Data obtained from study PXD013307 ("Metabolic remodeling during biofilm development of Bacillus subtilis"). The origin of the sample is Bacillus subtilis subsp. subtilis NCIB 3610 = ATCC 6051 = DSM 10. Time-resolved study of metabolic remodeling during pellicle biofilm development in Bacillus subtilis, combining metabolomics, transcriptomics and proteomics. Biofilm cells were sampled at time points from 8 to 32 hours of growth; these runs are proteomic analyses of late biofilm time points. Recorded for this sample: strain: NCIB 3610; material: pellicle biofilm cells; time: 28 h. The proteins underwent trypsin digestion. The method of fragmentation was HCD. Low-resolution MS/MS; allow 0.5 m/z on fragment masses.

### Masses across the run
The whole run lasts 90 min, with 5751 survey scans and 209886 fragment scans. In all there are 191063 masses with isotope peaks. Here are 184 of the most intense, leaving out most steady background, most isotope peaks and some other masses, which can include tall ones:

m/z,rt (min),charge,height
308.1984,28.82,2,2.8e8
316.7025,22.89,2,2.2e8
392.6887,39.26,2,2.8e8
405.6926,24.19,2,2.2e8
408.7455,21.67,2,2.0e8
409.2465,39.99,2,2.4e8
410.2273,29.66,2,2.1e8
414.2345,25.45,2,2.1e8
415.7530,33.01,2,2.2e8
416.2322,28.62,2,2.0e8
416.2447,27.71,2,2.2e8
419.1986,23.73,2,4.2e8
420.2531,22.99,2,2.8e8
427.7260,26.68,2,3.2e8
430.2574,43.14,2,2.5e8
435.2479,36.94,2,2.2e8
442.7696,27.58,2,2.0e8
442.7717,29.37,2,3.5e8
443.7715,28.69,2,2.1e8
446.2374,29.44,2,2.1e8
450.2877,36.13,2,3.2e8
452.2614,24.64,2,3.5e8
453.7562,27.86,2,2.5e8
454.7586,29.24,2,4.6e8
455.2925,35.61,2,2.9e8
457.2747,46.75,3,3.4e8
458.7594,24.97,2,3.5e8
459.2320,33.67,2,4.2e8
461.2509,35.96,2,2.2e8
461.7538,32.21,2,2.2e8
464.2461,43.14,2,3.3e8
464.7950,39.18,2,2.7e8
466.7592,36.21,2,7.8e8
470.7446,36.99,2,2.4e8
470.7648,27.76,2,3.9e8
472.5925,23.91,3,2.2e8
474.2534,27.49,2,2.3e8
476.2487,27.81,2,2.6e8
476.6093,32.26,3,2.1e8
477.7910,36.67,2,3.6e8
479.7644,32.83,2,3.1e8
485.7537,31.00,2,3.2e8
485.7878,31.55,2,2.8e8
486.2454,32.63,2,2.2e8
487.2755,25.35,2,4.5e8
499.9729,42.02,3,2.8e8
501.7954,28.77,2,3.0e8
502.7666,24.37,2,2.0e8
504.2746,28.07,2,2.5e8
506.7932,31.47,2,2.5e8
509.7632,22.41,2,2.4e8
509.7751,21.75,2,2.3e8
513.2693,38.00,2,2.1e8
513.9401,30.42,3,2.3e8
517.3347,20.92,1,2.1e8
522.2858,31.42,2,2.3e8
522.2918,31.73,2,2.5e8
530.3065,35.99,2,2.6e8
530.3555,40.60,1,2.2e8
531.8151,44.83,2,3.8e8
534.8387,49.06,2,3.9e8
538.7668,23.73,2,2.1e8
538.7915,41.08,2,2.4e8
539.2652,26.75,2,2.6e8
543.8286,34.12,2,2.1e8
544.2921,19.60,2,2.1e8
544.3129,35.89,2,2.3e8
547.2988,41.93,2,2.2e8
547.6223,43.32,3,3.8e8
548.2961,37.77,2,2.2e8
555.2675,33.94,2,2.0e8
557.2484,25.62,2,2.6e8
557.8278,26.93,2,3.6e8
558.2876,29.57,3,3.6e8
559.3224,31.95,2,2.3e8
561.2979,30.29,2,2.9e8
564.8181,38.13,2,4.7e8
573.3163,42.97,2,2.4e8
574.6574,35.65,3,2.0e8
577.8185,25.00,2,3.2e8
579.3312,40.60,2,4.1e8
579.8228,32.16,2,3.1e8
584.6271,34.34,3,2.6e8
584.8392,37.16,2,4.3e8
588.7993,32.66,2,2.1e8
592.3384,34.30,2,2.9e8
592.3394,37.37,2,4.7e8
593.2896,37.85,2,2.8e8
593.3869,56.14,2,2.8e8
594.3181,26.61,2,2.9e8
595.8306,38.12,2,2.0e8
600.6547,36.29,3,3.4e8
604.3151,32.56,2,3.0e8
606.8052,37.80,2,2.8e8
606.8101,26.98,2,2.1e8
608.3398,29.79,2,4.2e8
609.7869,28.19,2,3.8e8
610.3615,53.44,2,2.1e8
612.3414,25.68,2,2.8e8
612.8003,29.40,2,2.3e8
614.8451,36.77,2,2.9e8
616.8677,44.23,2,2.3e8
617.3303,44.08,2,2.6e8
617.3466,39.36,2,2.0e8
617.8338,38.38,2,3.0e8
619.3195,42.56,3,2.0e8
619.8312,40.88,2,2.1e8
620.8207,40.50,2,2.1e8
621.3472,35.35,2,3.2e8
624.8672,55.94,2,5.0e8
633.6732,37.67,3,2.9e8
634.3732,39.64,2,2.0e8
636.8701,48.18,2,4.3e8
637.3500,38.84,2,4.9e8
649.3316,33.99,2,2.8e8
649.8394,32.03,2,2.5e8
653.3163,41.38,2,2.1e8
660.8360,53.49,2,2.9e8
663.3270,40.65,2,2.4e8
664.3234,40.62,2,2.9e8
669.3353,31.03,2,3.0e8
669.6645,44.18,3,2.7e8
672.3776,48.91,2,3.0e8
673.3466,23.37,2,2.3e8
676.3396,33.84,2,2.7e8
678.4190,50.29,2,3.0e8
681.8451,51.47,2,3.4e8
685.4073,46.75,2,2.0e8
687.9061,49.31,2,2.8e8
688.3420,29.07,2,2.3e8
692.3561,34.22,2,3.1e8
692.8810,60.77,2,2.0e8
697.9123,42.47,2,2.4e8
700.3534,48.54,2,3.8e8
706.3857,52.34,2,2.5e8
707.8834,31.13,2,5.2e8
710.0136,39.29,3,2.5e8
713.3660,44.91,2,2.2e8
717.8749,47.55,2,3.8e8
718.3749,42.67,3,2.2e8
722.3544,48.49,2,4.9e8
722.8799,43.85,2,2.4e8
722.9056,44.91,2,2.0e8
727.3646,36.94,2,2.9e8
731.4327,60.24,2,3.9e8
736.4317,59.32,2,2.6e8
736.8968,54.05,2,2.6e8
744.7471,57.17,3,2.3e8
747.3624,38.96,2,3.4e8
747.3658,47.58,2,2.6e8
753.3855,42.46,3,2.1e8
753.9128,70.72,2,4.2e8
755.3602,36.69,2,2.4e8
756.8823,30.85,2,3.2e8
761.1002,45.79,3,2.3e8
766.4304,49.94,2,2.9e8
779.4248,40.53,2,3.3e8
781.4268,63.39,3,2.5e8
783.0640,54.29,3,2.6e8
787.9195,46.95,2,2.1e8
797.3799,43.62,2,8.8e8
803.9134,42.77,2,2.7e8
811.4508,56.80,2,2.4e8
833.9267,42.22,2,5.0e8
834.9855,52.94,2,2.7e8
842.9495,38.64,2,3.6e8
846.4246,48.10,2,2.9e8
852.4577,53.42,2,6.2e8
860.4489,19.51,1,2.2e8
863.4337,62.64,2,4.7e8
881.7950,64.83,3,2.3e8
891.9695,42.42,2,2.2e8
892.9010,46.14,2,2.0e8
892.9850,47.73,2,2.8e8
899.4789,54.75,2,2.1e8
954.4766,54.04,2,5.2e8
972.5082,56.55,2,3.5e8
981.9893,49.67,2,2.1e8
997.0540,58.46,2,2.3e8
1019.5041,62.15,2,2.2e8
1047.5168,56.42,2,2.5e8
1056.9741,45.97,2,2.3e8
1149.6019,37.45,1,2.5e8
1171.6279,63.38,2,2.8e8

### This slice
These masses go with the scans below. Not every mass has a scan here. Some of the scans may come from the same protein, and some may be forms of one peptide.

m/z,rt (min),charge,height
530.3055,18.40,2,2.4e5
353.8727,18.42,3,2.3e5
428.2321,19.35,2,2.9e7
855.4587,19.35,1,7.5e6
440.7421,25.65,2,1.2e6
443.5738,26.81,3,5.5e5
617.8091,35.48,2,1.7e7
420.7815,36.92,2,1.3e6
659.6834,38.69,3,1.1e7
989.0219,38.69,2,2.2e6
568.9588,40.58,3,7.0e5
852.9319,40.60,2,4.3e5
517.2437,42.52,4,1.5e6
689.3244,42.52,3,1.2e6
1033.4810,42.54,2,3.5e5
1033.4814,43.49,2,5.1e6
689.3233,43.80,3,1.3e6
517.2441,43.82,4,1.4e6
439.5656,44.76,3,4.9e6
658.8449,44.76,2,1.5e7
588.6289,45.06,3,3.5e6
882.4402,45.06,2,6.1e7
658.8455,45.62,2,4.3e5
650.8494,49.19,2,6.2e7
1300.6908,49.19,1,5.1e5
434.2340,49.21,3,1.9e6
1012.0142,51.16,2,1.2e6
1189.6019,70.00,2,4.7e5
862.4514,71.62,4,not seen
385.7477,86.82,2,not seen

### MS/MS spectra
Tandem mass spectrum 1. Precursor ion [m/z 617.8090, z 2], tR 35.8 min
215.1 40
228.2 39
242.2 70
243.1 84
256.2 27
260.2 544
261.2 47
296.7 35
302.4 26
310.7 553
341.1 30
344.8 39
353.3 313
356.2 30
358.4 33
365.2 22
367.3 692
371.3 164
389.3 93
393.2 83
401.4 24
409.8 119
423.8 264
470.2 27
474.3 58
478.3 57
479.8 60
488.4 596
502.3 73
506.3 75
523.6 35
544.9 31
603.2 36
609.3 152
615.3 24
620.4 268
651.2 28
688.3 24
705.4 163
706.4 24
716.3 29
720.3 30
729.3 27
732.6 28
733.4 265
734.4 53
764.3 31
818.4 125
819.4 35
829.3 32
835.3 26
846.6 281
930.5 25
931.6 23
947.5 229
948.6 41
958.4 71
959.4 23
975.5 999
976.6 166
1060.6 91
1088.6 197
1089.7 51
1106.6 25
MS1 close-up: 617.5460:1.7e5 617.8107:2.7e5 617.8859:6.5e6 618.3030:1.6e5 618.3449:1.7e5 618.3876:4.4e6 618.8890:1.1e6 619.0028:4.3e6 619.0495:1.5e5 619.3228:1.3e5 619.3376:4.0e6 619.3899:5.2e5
Top candidate: MGADVERSELK (35%)
Annotated peaks:
242.2 b3-H2O
260.2 b3 or y2
371.3 y3-H2O
389.3 y3
423.8 b8²⁺
474.3 b5
488.4 y8²⁺ or b9²⁺
603.2 b6
846.6 b8
947.5 a9
958.4 b9-NH3
959.4 b9-NH3 13C
975.5 y8 or b9
1060.6 a10
1088.6 b10
1089.7 b10 13C

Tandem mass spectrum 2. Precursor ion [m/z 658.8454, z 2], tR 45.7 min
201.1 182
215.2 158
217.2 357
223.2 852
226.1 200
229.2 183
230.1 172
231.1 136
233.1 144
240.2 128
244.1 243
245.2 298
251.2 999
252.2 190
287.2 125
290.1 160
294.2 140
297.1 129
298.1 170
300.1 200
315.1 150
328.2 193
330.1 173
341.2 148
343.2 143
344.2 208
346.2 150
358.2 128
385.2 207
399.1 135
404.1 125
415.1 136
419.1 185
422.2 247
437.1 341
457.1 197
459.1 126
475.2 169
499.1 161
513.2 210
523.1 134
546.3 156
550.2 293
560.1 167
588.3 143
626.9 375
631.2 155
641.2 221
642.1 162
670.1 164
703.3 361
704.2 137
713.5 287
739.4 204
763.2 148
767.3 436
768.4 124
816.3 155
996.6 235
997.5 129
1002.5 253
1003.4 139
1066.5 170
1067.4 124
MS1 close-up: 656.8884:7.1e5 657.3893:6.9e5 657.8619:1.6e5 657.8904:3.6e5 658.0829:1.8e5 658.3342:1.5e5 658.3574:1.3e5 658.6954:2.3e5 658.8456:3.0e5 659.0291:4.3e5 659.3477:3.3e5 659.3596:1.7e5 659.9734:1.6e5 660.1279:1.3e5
Top candidate: HLWLPFTQM(+15.99)K (99%)
Annotated peaks:
223.2 a2
233.1 b2-H2O
251.2 b2
294.2 y2
419.1 b3-H2O
422.2 y3
437.1 b3
523.1 y4
550.2 b4
670.1 y5
767.3 y6
768.4 y6 13C
1066.5 y8
1067.4 y8 13C

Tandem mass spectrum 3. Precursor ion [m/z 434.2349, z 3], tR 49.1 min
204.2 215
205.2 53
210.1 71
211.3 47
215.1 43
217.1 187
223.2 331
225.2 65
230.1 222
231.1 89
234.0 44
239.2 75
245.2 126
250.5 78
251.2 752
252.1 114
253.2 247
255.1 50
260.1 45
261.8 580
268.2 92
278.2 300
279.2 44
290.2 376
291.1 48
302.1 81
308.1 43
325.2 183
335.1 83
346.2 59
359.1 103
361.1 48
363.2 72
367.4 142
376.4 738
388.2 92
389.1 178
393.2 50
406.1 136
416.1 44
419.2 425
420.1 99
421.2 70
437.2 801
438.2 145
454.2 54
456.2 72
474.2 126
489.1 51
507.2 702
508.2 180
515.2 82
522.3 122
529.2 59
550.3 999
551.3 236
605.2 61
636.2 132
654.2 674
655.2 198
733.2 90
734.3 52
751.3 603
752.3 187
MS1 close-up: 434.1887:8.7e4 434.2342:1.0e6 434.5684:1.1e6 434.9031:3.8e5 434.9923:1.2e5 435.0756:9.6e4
Against scan 2, the neutral mass is about 15.99 Da lighter. Shared peaks include scan 2's b2, b3 and b4. Moved by the same mass: scan 2's y2 to 278.2, y3 to 406.1, y4 to 507.2, y5 to 654.2, y6 to 751.3.
Top candidate: HLWLPFTQMK (99%)
Annotated peaks:
223.2 a2
251.2 b2
260.1 y2-H2O
278.2 y2
376.4 y6²⁺
388.2 y3-H2O
406.1 y3
419.2 b3-H2O
420.1 b3-H2O 13C
437.2 b3
438.2 b3 13C
489.1 y4-H2O
507.2 y4
508.2 y4 13C
522.3 a4
550.3 b4
551.3 b4 13C
654.2 y5
655.2 y5 13C
751.3 y6
752.3 y6 13C

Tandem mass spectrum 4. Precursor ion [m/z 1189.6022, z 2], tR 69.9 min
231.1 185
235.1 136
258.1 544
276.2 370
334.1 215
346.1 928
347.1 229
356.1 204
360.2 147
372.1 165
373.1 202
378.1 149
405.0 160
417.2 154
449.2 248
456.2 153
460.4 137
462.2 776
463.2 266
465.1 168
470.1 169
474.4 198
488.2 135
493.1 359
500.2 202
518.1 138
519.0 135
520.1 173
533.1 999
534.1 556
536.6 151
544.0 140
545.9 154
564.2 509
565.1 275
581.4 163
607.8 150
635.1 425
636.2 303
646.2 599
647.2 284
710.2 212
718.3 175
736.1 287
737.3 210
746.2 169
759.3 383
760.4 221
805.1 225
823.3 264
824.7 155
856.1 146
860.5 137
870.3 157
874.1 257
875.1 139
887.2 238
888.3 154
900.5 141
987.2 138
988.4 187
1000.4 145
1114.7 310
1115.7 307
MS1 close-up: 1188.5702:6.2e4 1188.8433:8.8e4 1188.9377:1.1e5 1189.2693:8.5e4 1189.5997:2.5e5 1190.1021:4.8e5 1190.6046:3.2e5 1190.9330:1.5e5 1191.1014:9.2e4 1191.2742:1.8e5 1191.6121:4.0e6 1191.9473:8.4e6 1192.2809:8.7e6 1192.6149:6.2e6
Top candidate: DDDFAATSSLIQNLQLLAWEK (99%)
Annotated peaks:
231.1 b2
276.2 y2
346.1 b3
462.2 y3
463.2 y3 13C
465.1 a4
493.1 b4
533.1 y4
564.2 b5
635.1 b6
646.2 y5
647.2 y5 13C
718.3 b7-H2O
736.1 b7
759.3 y6
760.4 y6 13C
805.1 b8-H2O
823.3 b8
870.3 y7-NH3
1000.4 y8
1114.7 y9

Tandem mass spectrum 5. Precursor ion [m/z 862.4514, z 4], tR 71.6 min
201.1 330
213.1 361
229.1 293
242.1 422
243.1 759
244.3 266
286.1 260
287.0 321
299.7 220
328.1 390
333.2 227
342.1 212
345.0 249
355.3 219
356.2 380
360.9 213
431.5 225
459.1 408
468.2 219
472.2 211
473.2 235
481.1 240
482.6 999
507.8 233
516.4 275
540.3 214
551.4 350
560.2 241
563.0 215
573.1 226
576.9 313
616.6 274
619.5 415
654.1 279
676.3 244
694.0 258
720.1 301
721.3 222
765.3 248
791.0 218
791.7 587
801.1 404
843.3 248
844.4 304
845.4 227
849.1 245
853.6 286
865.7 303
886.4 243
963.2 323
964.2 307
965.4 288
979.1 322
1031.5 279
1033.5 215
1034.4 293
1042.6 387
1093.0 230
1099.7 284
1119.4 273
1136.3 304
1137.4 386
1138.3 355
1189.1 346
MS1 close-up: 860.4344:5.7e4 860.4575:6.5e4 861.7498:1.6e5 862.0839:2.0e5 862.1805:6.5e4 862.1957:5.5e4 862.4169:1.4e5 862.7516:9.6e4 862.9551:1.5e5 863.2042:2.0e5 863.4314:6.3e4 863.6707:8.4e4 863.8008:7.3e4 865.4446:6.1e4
Top candidate: ARDDDFAATSSLIQNLQLLAWEK(+70.04)GIGMVWK (20%) / ARDDDFAATSSLIQNLQLLAWEKGIGMVWK(+70.04) (5%)
The doubt is over which residue is modified.
Annotated peaks, assuming the first:
287.0 b5²⁺
333.2 y2
431.5 b8²⁺
563.0 y4
573.1 b5
720.1 b6
801.1 y13²⁺
886.4 y23³⁺ or b23³⁺
963.2 b9
1042.6 y17²⁺
1119.4 b11-H2O
1137.4 b11

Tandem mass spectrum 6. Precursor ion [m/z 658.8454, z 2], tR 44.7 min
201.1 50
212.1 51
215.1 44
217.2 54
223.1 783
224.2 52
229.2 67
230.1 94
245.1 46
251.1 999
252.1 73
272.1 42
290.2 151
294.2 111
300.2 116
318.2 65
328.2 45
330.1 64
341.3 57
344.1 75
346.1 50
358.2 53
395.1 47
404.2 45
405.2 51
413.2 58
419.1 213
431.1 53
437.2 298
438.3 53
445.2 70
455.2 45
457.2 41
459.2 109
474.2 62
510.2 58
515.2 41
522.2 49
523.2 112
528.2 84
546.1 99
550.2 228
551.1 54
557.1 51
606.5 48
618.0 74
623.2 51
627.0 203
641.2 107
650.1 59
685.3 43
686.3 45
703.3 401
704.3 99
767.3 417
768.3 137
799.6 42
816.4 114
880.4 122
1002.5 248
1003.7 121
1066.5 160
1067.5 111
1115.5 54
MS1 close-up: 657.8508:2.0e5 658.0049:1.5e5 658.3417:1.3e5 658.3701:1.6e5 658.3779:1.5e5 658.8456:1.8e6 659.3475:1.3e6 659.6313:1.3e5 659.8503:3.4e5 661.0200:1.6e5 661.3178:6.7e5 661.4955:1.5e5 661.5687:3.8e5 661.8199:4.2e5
Same precursor as scan 2. The peaks in common include scan 2's b2, b3, b4, y2, y4, y6 and y8.
Top candidate: HLWLPFTQM(+15.99)K (99%)
Annotated peaks:
223.1 a2
251.1 b2
294.2 y2
404.2 y3-H2O
405.2 y3-NH3
419.1 b3-H2O
437.2 b3
438.3 b3 13C
523.2 y4
550.2 b4
551.1 b4 13C
767.3 y6
768.3 y6 13C
880.4 y7
1066.5 y8
1067.5 y8 13C

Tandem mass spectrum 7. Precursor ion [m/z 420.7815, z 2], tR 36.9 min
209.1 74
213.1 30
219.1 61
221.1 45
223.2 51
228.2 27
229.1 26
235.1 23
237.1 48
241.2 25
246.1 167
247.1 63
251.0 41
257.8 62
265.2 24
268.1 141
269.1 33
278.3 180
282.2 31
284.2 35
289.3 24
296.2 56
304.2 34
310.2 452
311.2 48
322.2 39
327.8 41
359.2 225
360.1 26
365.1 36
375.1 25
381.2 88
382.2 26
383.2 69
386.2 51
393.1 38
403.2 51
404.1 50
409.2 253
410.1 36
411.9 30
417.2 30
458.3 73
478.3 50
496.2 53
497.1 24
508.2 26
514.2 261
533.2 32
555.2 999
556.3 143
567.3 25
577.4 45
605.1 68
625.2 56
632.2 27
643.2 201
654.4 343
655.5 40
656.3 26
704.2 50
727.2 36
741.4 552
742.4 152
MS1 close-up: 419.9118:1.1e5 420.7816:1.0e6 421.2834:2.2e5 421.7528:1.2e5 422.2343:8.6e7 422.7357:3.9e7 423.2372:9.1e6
Top candidate: VSVPVIVK (99%)
Annotated peaks:
228.2 y2-H2O
246.1 y2
268.1 b3-H2O
278.3 y5²⁺
359.2 y3
360.1 y3 13C
383.2 b4
458.3 y4
555.2 y5
556.3 y5 13C
577.4 b6-H2O
654.4 y6
655.5 y6 13C
741.4 y7
742.4 y7 13C

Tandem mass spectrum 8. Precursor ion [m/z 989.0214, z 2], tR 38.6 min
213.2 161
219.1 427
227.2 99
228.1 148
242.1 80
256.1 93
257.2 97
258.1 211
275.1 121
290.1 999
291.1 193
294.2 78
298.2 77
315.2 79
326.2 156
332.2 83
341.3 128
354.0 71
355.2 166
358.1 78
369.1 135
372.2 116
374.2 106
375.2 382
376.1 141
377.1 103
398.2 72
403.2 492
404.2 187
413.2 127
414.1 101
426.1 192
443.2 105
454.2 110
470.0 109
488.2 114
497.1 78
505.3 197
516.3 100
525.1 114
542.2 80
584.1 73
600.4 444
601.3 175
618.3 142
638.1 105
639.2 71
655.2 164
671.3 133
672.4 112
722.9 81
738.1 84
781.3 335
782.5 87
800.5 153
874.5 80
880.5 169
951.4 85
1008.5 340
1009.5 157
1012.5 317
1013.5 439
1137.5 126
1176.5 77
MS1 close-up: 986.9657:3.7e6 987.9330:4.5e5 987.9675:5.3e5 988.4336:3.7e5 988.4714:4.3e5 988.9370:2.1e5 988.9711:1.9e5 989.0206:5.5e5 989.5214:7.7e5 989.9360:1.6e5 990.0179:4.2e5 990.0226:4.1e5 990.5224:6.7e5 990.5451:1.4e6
Top candidate: FAAIIQTGYPDEAPEVKK (99%)
Annotated peaks:
219.1 b2
257.2 y2-H2O
258.1 y2-NH3
275.1 y2
290.1 b3
374.2 y3
375.2 a4
403.2 b4
404.2 b4 13C
488.2 a5
516.3 b5
600.4 y5
601.3 y5 13C
671.3 y6
800.5 y7
1012.5 y9

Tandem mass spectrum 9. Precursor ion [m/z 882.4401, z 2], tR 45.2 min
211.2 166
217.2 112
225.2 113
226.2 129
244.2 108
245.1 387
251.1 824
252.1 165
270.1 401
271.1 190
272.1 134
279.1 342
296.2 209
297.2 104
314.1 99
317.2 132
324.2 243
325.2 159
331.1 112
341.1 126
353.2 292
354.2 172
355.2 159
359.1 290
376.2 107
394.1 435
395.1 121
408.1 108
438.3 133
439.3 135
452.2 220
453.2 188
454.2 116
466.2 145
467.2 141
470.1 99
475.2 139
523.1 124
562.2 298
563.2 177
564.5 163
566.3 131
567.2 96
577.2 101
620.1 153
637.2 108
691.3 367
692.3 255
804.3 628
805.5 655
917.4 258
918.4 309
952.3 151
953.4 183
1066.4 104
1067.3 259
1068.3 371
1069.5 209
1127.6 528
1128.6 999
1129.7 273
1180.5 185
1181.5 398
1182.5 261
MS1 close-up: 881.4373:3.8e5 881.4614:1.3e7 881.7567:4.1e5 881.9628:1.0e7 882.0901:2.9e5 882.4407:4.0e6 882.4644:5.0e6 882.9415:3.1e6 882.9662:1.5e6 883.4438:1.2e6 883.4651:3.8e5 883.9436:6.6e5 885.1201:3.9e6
Top candidate: DYDENPLIIESGTGIK (99%)
Annotated peaks:
251.1 a2
279.1 b2
317.2 y3
394.1 b3
395.1 b3 13C
475.2 y5
523.1 b4
562.2 y6
620.1 b5-NH3
637.2 b5
691.3 y7
804.3 y8
917.4 y9
1127.6 y11

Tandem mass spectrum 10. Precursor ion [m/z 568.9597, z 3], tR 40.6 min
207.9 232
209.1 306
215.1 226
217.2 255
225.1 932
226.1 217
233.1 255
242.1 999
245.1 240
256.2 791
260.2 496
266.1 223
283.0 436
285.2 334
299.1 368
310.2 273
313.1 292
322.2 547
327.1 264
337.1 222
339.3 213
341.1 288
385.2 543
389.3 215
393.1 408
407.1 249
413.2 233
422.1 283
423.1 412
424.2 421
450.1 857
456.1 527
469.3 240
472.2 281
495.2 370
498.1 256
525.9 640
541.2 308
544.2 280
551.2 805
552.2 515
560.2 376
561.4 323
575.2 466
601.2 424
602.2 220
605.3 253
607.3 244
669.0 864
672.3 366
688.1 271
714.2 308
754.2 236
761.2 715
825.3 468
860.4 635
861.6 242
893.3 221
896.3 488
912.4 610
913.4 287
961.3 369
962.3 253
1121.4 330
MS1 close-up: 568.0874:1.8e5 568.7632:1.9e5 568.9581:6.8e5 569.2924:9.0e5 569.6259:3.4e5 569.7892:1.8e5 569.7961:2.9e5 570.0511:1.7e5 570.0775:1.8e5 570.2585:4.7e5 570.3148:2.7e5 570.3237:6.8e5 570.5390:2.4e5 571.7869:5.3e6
Top candidate: AIALGASC(+57.02)TGMAGHFLK (99%)
Annotated peaks:
242.1 y2-H2O
256.2 b3
260.2 y2
341.1 a4
389.3 y3-H2O
407.1 y3
423.1 b9²⁺
469.3 a6
472.2 y9-H2O²⁺
544.2 y4
561.4 y10²⁺
601.2 y5
602.2 y5 13C
605.3 y11²⁺
669.0 y13²⁺
672.3 y6
761.2 y15²⁺
860.4 y8
961.3 y9
962.3 y9 13C
1121.4 y10

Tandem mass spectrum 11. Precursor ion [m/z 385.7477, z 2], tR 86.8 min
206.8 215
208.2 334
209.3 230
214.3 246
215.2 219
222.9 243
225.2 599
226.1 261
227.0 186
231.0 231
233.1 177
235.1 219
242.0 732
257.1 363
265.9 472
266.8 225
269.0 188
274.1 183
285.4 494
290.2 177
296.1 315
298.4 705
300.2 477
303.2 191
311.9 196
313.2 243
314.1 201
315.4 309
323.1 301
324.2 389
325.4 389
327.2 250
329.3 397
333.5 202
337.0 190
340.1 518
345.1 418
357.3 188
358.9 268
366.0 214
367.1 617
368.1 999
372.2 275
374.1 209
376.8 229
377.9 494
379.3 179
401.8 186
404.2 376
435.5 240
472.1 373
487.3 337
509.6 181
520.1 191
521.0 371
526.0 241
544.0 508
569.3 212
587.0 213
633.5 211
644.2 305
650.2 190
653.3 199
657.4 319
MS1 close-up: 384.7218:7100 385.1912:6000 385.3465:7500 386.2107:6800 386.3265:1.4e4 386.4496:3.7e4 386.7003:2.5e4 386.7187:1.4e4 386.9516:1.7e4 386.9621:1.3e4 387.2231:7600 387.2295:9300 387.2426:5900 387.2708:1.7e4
Top candidate: no peptide assigned

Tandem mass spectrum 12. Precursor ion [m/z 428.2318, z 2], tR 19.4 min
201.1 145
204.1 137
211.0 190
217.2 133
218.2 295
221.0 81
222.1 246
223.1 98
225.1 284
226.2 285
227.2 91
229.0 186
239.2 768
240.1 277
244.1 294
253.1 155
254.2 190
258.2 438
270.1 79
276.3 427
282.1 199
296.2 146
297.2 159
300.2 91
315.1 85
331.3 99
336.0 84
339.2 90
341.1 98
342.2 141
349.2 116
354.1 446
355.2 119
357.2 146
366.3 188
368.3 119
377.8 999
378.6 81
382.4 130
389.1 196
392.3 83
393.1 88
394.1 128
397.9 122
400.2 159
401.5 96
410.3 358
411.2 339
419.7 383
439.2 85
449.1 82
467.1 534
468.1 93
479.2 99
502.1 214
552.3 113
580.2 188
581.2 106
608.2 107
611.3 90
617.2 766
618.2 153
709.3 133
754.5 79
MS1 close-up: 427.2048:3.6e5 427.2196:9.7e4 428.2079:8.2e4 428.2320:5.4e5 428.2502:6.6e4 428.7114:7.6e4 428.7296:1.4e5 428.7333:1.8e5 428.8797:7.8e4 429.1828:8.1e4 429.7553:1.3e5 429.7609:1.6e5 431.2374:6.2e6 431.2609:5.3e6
Top candidate: THDLIEK (99%)
Annotated peaks:
211.0 a2
221.0 b2-H2O
239.2 b2
276.3 y2
336.0 b3-H2O
354.1 b3
355.2 b3 13C
377.8 y6²⁺
389.1 y3
449.1 b4-H2O
467.1 b4
468.1 b4 13C
502.1 y4
580.2 b5
617.2 y5
618.2 y5 13C
709.3 b6
754.5 y6

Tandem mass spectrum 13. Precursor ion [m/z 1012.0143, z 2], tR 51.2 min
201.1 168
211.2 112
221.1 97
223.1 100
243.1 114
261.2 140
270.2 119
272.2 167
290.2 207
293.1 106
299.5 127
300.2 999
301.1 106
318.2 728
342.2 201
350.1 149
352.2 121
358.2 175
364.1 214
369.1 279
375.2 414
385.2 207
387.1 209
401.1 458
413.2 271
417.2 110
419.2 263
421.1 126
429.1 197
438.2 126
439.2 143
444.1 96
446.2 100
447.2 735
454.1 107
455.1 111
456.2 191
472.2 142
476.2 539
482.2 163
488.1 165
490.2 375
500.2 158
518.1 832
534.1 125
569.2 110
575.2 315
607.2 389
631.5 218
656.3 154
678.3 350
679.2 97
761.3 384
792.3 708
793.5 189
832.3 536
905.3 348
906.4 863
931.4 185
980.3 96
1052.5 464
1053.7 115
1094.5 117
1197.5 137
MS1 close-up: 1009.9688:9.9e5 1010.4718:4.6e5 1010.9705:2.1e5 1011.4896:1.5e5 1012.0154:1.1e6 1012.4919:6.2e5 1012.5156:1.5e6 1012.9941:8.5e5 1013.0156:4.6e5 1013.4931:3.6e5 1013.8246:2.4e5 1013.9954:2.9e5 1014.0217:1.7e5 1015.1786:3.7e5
Top candidate: IGELSSSSPIFINAMTGGGGK (99%)
Annotated peaks:
243.1 y3-H2O
261.2 y3
272.2 a3
300.2 b3
318.2 y4
375.2 y5
385.2 a4
413.2 b4
472.2 a5
476.2 y6
482.2 b5-H2O
500.2 b5
569.2 b6-H2O
607.2 y7
656.3 b7-H2O
678.3 y8
679.2 y8 13C
761.3 b8
792.3 y9
793.5 y9 13C
905.3 y10
1052.5 y11
1053.7 y11 13C

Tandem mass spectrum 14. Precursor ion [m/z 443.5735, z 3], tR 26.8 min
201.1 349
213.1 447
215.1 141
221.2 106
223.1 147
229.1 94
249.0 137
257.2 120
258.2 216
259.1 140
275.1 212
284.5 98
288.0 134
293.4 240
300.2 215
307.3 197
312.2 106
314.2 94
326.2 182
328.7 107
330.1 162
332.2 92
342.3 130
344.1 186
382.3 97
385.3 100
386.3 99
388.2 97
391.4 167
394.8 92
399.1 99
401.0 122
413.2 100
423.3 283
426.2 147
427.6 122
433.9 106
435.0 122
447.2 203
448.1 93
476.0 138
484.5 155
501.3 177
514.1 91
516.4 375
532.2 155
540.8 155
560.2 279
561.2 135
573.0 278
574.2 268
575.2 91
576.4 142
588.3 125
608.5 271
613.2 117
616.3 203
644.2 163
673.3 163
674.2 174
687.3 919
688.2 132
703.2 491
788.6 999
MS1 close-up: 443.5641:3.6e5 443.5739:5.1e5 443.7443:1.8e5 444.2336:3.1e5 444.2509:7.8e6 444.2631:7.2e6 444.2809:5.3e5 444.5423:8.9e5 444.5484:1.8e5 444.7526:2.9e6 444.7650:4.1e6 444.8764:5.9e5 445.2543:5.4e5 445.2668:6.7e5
Top candidate: (-17.03)-QHINHALSIGQK (99%)
Annotated peaks:
221.2 a2
249.0 b2
275.1 y2
307.3 b5²⁺
332.2 y3
484.5 y9²⁺
532.2 y5
540.8 y10²⁺
613.2 b5

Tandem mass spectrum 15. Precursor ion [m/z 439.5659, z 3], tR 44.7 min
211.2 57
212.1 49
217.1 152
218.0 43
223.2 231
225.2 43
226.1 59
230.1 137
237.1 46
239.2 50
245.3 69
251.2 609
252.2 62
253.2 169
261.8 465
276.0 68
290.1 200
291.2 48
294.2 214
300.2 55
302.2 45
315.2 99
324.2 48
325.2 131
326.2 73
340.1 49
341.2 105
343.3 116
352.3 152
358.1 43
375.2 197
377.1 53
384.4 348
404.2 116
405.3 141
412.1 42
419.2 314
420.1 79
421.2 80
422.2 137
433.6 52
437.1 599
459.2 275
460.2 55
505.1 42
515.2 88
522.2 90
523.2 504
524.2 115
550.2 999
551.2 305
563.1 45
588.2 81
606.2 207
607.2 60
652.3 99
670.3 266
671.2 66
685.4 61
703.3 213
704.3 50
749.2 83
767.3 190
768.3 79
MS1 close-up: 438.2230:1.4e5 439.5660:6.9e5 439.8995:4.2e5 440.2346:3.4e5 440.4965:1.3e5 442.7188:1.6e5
The same neutral mass as scan 2, at another charge. The peaks in common include that scan's b2, b3, b4, y2, y3, y4, y5 and y6.
Top candidate: HLWLPFTQM(+15.99)K (99%)
Annotated peaks:
223.2 a2
251.2 b2
294.2 y2
315.2 b5-H2O²⁺
324.2 b5²⁺
384.4 y6²⁺
404.2 y3-H2O
419.2 b3-H2O
420.1 b3-H2O 13C
422.2 y3
437.1 b3
523.2 y4
524.2 y4 13C
550.2 b4
551.2 b4 13C
652.3 y5-H2O
670.3 y5
671.2 y5 13C
767.3 y6
768.3 y6 13C

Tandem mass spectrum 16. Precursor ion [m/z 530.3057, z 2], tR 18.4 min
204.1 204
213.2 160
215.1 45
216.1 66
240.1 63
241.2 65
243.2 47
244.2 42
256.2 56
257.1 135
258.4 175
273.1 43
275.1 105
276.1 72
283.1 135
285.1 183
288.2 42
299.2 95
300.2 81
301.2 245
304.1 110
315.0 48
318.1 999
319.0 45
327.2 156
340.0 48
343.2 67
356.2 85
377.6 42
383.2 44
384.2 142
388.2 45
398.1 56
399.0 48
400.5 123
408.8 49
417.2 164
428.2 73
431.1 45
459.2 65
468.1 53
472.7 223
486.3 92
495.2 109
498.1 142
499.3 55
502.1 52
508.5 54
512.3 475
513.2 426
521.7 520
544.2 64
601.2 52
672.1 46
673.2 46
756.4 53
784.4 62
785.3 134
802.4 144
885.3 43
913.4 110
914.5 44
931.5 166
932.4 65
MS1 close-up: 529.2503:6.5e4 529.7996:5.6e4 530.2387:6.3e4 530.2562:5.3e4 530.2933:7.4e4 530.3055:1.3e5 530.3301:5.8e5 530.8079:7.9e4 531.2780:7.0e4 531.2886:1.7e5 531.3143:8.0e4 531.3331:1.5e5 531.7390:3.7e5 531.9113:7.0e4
Top candidate: KELDDAIKK (99%)
Annotated peaks:
240.1 b2-H2O
241.2 b2-NH3
257.1 y2-H2O
275.1 y2
301.2 b5²⁺
343.2 a3
388.2 y3
486.3 b4
601.2 b5
784.4 y7-H2O
785.3 b7
802.4 y7
913.4 b8
931.5 y8
932.4 y8 13C

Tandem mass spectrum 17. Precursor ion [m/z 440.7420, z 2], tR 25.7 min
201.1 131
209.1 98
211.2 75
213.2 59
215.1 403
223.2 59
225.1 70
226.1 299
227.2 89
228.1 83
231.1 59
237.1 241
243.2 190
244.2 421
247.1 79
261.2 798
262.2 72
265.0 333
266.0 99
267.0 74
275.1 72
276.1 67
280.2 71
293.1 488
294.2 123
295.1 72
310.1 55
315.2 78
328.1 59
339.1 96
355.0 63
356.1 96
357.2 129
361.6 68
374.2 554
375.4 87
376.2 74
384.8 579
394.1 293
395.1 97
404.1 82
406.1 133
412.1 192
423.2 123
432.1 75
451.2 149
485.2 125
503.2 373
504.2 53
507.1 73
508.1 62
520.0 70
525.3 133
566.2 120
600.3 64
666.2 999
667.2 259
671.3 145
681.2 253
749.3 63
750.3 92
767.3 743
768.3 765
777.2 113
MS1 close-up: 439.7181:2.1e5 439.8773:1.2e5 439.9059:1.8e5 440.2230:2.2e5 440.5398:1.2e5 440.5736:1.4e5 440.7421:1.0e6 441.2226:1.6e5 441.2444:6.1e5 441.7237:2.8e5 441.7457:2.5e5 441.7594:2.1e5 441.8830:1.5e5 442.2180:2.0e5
Top candidate: LTYEINK (99%)
Annotated peaks:
215.1 b2
261.2 y2
356.1 y3-H2O
357.2 y3-NH3
374.2 y3
375.4 y3 13C
503.2 y4
504.2 y4 13C
507.1 b4
666.2 y5
667.2 y5 13C
749.3 y6-H2O
750.3 y6-NH3
767.3 y6

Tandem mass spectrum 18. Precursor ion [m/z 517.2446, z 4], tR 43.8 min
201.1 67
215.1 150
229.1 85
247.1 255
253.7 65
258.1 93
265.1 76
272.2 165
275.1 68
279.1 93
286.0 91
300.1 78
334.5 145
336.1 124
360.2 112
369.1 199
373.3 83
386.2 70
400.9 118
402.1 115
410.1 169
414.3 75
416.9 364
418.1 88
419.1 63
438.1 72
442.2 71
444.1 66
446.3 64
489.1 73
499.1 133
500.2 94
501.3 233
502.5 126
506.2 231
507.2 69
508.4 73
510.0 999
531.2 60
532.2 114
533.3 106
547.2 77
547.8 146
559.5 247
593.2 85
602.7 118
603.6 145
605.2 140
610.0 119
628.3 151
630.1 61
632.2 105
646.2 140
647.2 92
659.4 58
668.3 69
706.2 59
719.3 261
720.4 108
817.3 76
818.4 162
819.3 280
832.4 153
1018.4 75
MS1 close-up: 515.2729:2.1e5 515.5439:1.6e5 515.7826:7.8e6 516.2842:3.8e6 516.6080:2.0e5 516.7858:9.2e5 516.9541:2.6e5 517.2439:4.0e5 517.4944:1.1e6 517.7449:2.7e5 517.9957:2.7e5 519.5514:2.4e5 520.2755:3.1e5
Top candidate: EYYDGFSSVWLNVHGHR (99%)
Annotated peaks:
253.7 y4²⁺
265.1 a2
275.1 b2-H2O
360.2 y6²⁺
369.1 y3
373.3 y9³⁺
416.9 y7²⁺
438.1 b3-H2O
506.2 y4
507.2 y4 13C
510.0 y8²⁺
559.5 y9²⁺
602.7 y10²⁺
605.2 y5
628.3 b5
646.2 y11²⁺
719.3 y6
720.4 y6 13C
832.4 y7
1018.4 y8

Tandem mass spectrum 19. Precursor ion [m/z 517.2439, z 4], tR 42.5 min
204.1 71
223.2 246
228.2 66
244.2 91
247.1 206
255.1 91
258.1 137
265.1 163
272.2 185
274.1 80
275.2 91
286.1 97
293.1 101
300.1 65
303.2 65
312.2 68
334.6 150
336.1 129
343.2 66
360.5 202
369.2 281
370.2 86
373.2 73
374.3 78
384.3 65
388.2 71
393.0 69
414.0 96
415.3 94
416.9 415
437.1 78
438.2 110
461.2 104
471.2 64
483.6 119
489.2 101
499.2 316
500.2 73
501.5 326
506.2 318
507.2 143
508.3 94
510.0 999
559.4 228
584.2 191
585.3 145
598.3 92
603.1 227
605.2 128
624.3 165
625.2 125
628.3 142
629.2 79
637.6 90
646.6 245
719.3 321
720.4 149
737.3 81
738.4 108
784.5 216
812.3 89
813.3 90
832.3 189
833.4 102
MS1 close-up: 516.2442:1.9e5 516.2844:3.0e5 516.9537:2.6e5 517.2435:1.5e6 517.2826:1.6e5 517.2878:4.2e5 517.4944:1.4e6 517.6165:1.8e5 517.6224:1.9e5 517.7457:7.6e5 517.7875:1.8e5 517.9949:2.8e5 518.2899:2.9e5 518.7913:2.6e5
Same precursor as scan 18. The peaks in common include scan 18's y3, y4, y5, y6, y7, y7²⁺, y8²⁺ and y9²⁺.
Top candidate: EYYDGFSSVWLNVHGHR (99%)
Annotated peaks:
265.1 a2
293.1 b2
303.2 y5²⁺
312.2 y2
369.2 y3
370.2 y3 13C
416.9 y7²⁺
489.2 y4-NH3
499.2 y13³⁺
506.2 y4
507.2 y4 13C
510.0 y8²⁺
559.4 y9²⁺
605.2 y5
646.6 y11²⁺ or y16³⁺
719.3 y6
720.4 y6 13C
832.3 y7
833.4 y7 13C

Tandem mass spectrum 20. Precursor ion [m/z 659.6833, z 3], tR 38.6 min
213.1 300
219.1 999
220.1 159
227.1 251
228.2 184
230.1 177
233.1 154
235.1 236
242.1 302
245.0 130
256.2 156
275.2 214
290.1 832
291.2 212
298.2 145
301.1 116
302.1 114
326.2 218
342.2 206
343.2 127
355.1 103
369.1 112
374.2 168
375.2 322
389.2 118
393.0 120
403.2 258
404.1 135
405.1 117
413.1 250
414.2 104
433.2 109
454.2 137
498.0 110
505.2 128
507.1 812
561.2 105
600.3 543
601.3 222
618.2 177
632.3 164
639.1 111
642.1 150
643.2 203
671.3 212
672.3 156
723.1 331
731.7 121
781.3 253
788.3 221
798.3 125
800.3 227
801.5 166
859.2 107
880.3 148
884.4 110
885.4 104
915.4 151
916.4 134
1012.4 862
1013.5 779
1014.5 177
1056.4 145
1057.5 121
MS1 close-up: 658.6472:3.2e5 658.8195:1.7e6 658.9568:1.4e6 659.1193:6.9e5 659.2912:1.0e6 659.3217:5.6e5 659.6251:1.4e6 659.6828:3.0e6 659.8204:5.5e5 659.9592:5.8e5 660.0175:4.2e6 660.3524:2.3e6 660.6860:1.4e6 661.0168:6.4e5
The same neutral mass as scan 8, at another charge and at about the same time. The peaks in common include scan 8's b3, b4, y2, y3, y5, y6, y7 and y9.
Top candidate: FAAIIQTGYPDEAPEVKK (99%)
Annotated peaks:
219.1 b2
275.2 y2
290.1 b3
374.2 y3
403.2 b4
507.1 y9²⁺
600.3 y5
601.3 y5 13C
671.3 y6
731.7 y13²⁺
800.3 y7
880.3 y16²⁺
915.4 y8 or y17²⁺
1012.4 y9

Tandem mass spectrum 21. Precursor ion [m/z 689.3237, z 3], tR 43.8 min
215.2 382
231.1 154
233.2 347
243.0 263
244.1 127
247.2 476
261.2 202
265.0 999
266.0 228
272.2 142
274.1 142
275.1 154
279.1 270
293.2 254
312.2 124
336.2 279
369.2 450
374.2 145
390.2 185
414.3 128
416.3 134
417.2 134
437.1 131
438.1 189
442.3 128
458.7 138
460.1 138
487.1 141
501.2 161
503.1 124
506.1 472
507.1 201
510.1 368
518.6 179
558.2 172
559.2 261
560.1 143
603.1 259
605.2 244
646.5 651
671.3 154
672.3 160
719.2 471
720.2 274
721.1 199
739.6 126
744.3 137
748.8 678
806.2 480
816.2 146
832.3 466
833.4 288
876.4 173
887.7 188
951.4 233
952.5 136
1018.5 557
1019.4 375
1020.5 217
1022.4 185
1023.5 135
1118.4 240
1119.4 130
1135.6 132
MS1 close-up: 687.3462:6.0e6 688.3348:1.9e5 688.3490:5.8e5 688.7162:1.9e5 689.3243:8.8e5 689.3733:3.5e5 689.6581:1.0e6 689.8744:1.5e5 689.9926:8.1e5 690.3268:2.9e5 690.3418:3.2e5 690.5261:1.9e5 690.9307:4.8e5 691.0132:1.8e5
The same neutral mass as scan 18, in a different charge state and at about the same time. Shared peaks include scan 18's y3, y4, y5, y6, y7, y8, y8²⁺ and y9²⁺.
Top candidate: EYYDGFSSVWLNVHGHR (99%)
Annotated peaks:
265.0 a2
293.2 b2
312.2 y2
369.2 y3
438.1 b3-H2O
506.1 y4
507.1 y4 13C
510.1 y8²⁺
559.2 y9²⁺
605.2 y5
646.5 y11²⁺ or y16³⁺
719.2 y6
720.2 y6 13C
748.8 y13²⁺
806.2 y14²⁺
832.3 y7
833.4 y7 13C
887.7 y15²⁺
1018.5 y8
1019.4 y8 13C

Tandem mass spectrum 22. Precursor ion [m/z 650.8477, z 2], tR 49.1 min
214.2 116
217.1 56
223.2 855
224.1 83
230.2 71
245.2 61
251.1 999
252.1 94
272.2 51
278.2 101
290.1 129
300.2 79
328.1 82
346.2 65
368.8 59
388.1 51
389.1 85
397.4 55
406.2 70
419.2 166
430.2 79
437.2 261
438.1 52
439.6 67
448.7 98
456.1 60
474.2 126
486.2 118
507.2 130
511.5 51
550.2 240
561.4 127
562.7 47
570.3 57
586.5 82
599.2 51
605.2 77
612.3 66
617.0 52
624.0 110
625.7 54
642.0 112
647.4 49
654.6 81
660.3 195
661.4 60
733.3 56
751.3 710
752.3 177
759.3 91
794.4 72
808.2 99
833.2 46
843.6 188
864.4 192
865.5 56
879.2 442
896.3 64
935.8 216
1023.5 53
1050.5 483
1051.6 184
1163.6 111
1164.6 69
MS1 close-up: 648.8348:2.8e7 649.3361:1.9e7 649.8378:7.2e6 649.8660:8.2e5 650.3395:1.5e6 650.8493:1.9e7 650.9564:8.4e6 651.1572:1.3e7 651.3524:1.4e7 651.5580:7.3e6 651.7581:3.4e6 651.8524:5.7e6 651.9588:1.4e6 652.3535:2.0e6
The same neutral mass as scan 3, at another charge and at about the same time. Shared peaks include that scan's b2, b3, b4, y2, y3, y4 and y6.
Top candidate: HLWLPFTQMK (99%)
Annotated peaks:
223.2 a2
251.1 b2
278.2 y2
328.1 y5²⁺
388.1 y3-H2O
406.2 y3
419.2 b3-H2O
437.2 b3
438.1 b3 13C
507.2 y4
550.2 b4
642.0 prec-H2O²⁺
647.4 b5
733.3 y6-H2O
751.3 y6
752.3 y6 13C
794.4 b6
864.4 y7
865.5 y7 13C
1023.5 b8
1050.5 y8
1051.6 y8 13C
1163.6 y9
1164.6 y9 13C

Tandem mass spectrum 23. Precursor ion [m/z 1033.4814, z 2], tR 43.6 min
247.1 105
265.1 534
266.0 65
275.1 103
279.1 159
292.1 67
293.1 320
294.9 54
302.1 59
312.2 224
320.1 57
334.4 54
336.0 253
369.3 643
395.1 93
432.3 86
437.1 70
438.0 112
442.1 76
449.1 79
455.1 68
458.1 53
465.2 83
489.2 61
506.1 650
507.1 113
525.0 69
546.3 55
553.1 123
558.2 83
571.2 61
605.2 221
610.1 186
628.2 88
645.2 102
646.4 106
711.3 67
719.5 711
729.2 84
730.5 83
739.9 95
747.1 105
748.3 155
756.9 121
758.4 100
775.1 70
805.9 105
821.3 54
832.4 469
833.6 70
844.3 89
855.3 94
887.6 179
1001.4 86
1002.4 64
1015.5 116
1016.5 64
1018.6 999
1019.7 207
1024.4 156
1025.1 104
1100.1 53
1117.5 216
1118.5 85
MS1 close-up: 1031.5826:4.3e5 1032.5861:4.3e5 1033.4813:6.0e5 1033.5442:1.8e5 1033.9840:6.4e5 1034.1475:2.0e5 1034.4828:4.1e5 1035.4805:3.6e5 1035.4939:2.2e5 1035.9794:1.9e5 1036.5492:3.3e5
The same neutral mass as scan 21, in a different charge state and at about the same time. Shared peaks include scan 21's y4, y5, y6, y7, y8, y13²⁺, y14²⁺ and y15²⁺.
Top candidate: EYYDGFSSVWLNVHGHR (99%)
Annotated peaks:
265.1 a2
275.1 b2-H2O
293.1 b2
312.2 y2
369.3 y3
438.0 b3-H2O
489.2 y4-NH3
506.1 y4
507.1 y4 13C
553.1 b4-H2O
571.2 b4
605.2 y5
610.1 b5-H2O
628.2 b5
646.4 y11²⁺
719.5 y6
748.3 y13²⁺
775.1 b6
805.9 y14²⁺
832.4 y7
833.6 y7 13C
844.3 b7-H2O
887.6 y15²⁺
1018.6 y8
1019.7 y8 13C
1024.4 prec-H2O²⁺
1117.5 y9
1118.5 y9 13C

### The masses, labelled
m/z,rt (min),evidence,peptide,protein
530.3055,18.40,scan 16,KELDDAIKK,bioK
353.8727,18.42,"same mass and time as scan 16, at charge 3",KELDDAIKK,bioK
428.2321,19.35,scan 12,THDLIEK,bioK
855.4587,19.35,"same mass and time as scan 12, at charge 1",THDLIEK,bioK
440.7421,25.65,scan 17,LTYEINK,fni
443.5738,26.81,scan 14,(-17.03)-QHINHALSIGQK,fni
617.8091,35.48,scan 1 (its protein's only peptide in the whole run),MGADVERSELK (only a guess),"Uncharacterized protein (A0AAX3RPI0), if the peptide is right (rests on one peptide)"
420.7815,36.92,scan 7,VSVPVIVK,fni
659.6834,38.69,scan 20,FAAIIQTGYPDEAPEVKK,yfhC
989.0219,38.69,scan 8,FAAIIQTGYPDEAPEVKK,yfhC
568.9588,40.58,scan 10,AIALGASC(+57.02)TGMAGHFLK,fni
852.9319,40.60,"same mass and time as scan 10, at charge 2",AIALGASC(+57.02)TGMAGHFLK,fni
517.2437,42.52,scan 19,EYYDGFSSVWLNVHGHR,bioK
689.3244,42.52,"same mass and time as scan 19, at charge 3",EYYDGFSSVWLNVHGHR,bioK
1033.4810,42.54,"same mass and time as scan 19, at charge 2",EYYDGFSSVWLNVHGHR,bioK
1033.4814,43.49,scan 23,EYYDGFSSVWLNVHGHR,bioK
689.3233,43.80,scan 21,EYYDGFSSVWLNVHGHR,bioK
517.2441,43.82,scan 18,EYYDGFSSVWLNVHGHR,bioK
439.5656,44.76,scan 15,HLWLPFTQM(+15.99)K,bioK
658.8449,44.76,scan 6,HLWLPFTQM(+15.99)K,bioK
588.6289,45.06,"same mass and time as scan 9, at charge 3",DYDENPLIIESGTGIK,bioK
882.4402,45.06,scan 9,DYDENPLIIESGTGIK,bioK
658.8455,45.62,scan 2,HLWLPFTQM(+15.99)K,bioK
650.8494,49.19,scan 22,HLWLPFTQMK,bioK
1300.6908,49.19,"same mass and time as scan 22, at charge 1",HLWLPFTQMK,bioK
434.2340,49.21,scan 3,HLWLPFTQMK,bioK
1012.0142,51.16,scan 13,IGELSSSSPIFINAMTGGGGK,fni
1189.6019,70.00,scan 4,DDDFAATSSLIQNLQLLAWEK,yfhC
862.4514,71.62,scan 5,ARDDDFAATSSLIQNLQLLAWEK(+70.04)GIGMVWK (only a guess),"yfhC, if the peptide is right"
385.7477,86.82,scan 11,unknown,-

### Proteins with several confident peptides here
- Scans 2, 3, 6, 9, 12, 15, 16, 18, 19, 21, 22 and 23: 5 peptides of L-Lysine--8-amino-7-oxononanoate transaminase (bioK, P53555). These scans cover residues 2-8, 12-37, 45-61 and 63-71 of its 448 residues.
- Scans 4, 8 and 20: 2 peptides of Putative NAD(P)H nitroreductase YfhC (yfhC, O31571). These scans cover residues 117-137 and 166-183 of its 194 residues. Scan 5 may belong here too.
- Scans 7, 10, 13, 14 and 17: 5 peptides of Isopentenyl-diphosphate delta-isomerase (fni, P50740). These scans cover residues 9-20, 49-76, 177-184 and 269-285 of its 349 residues.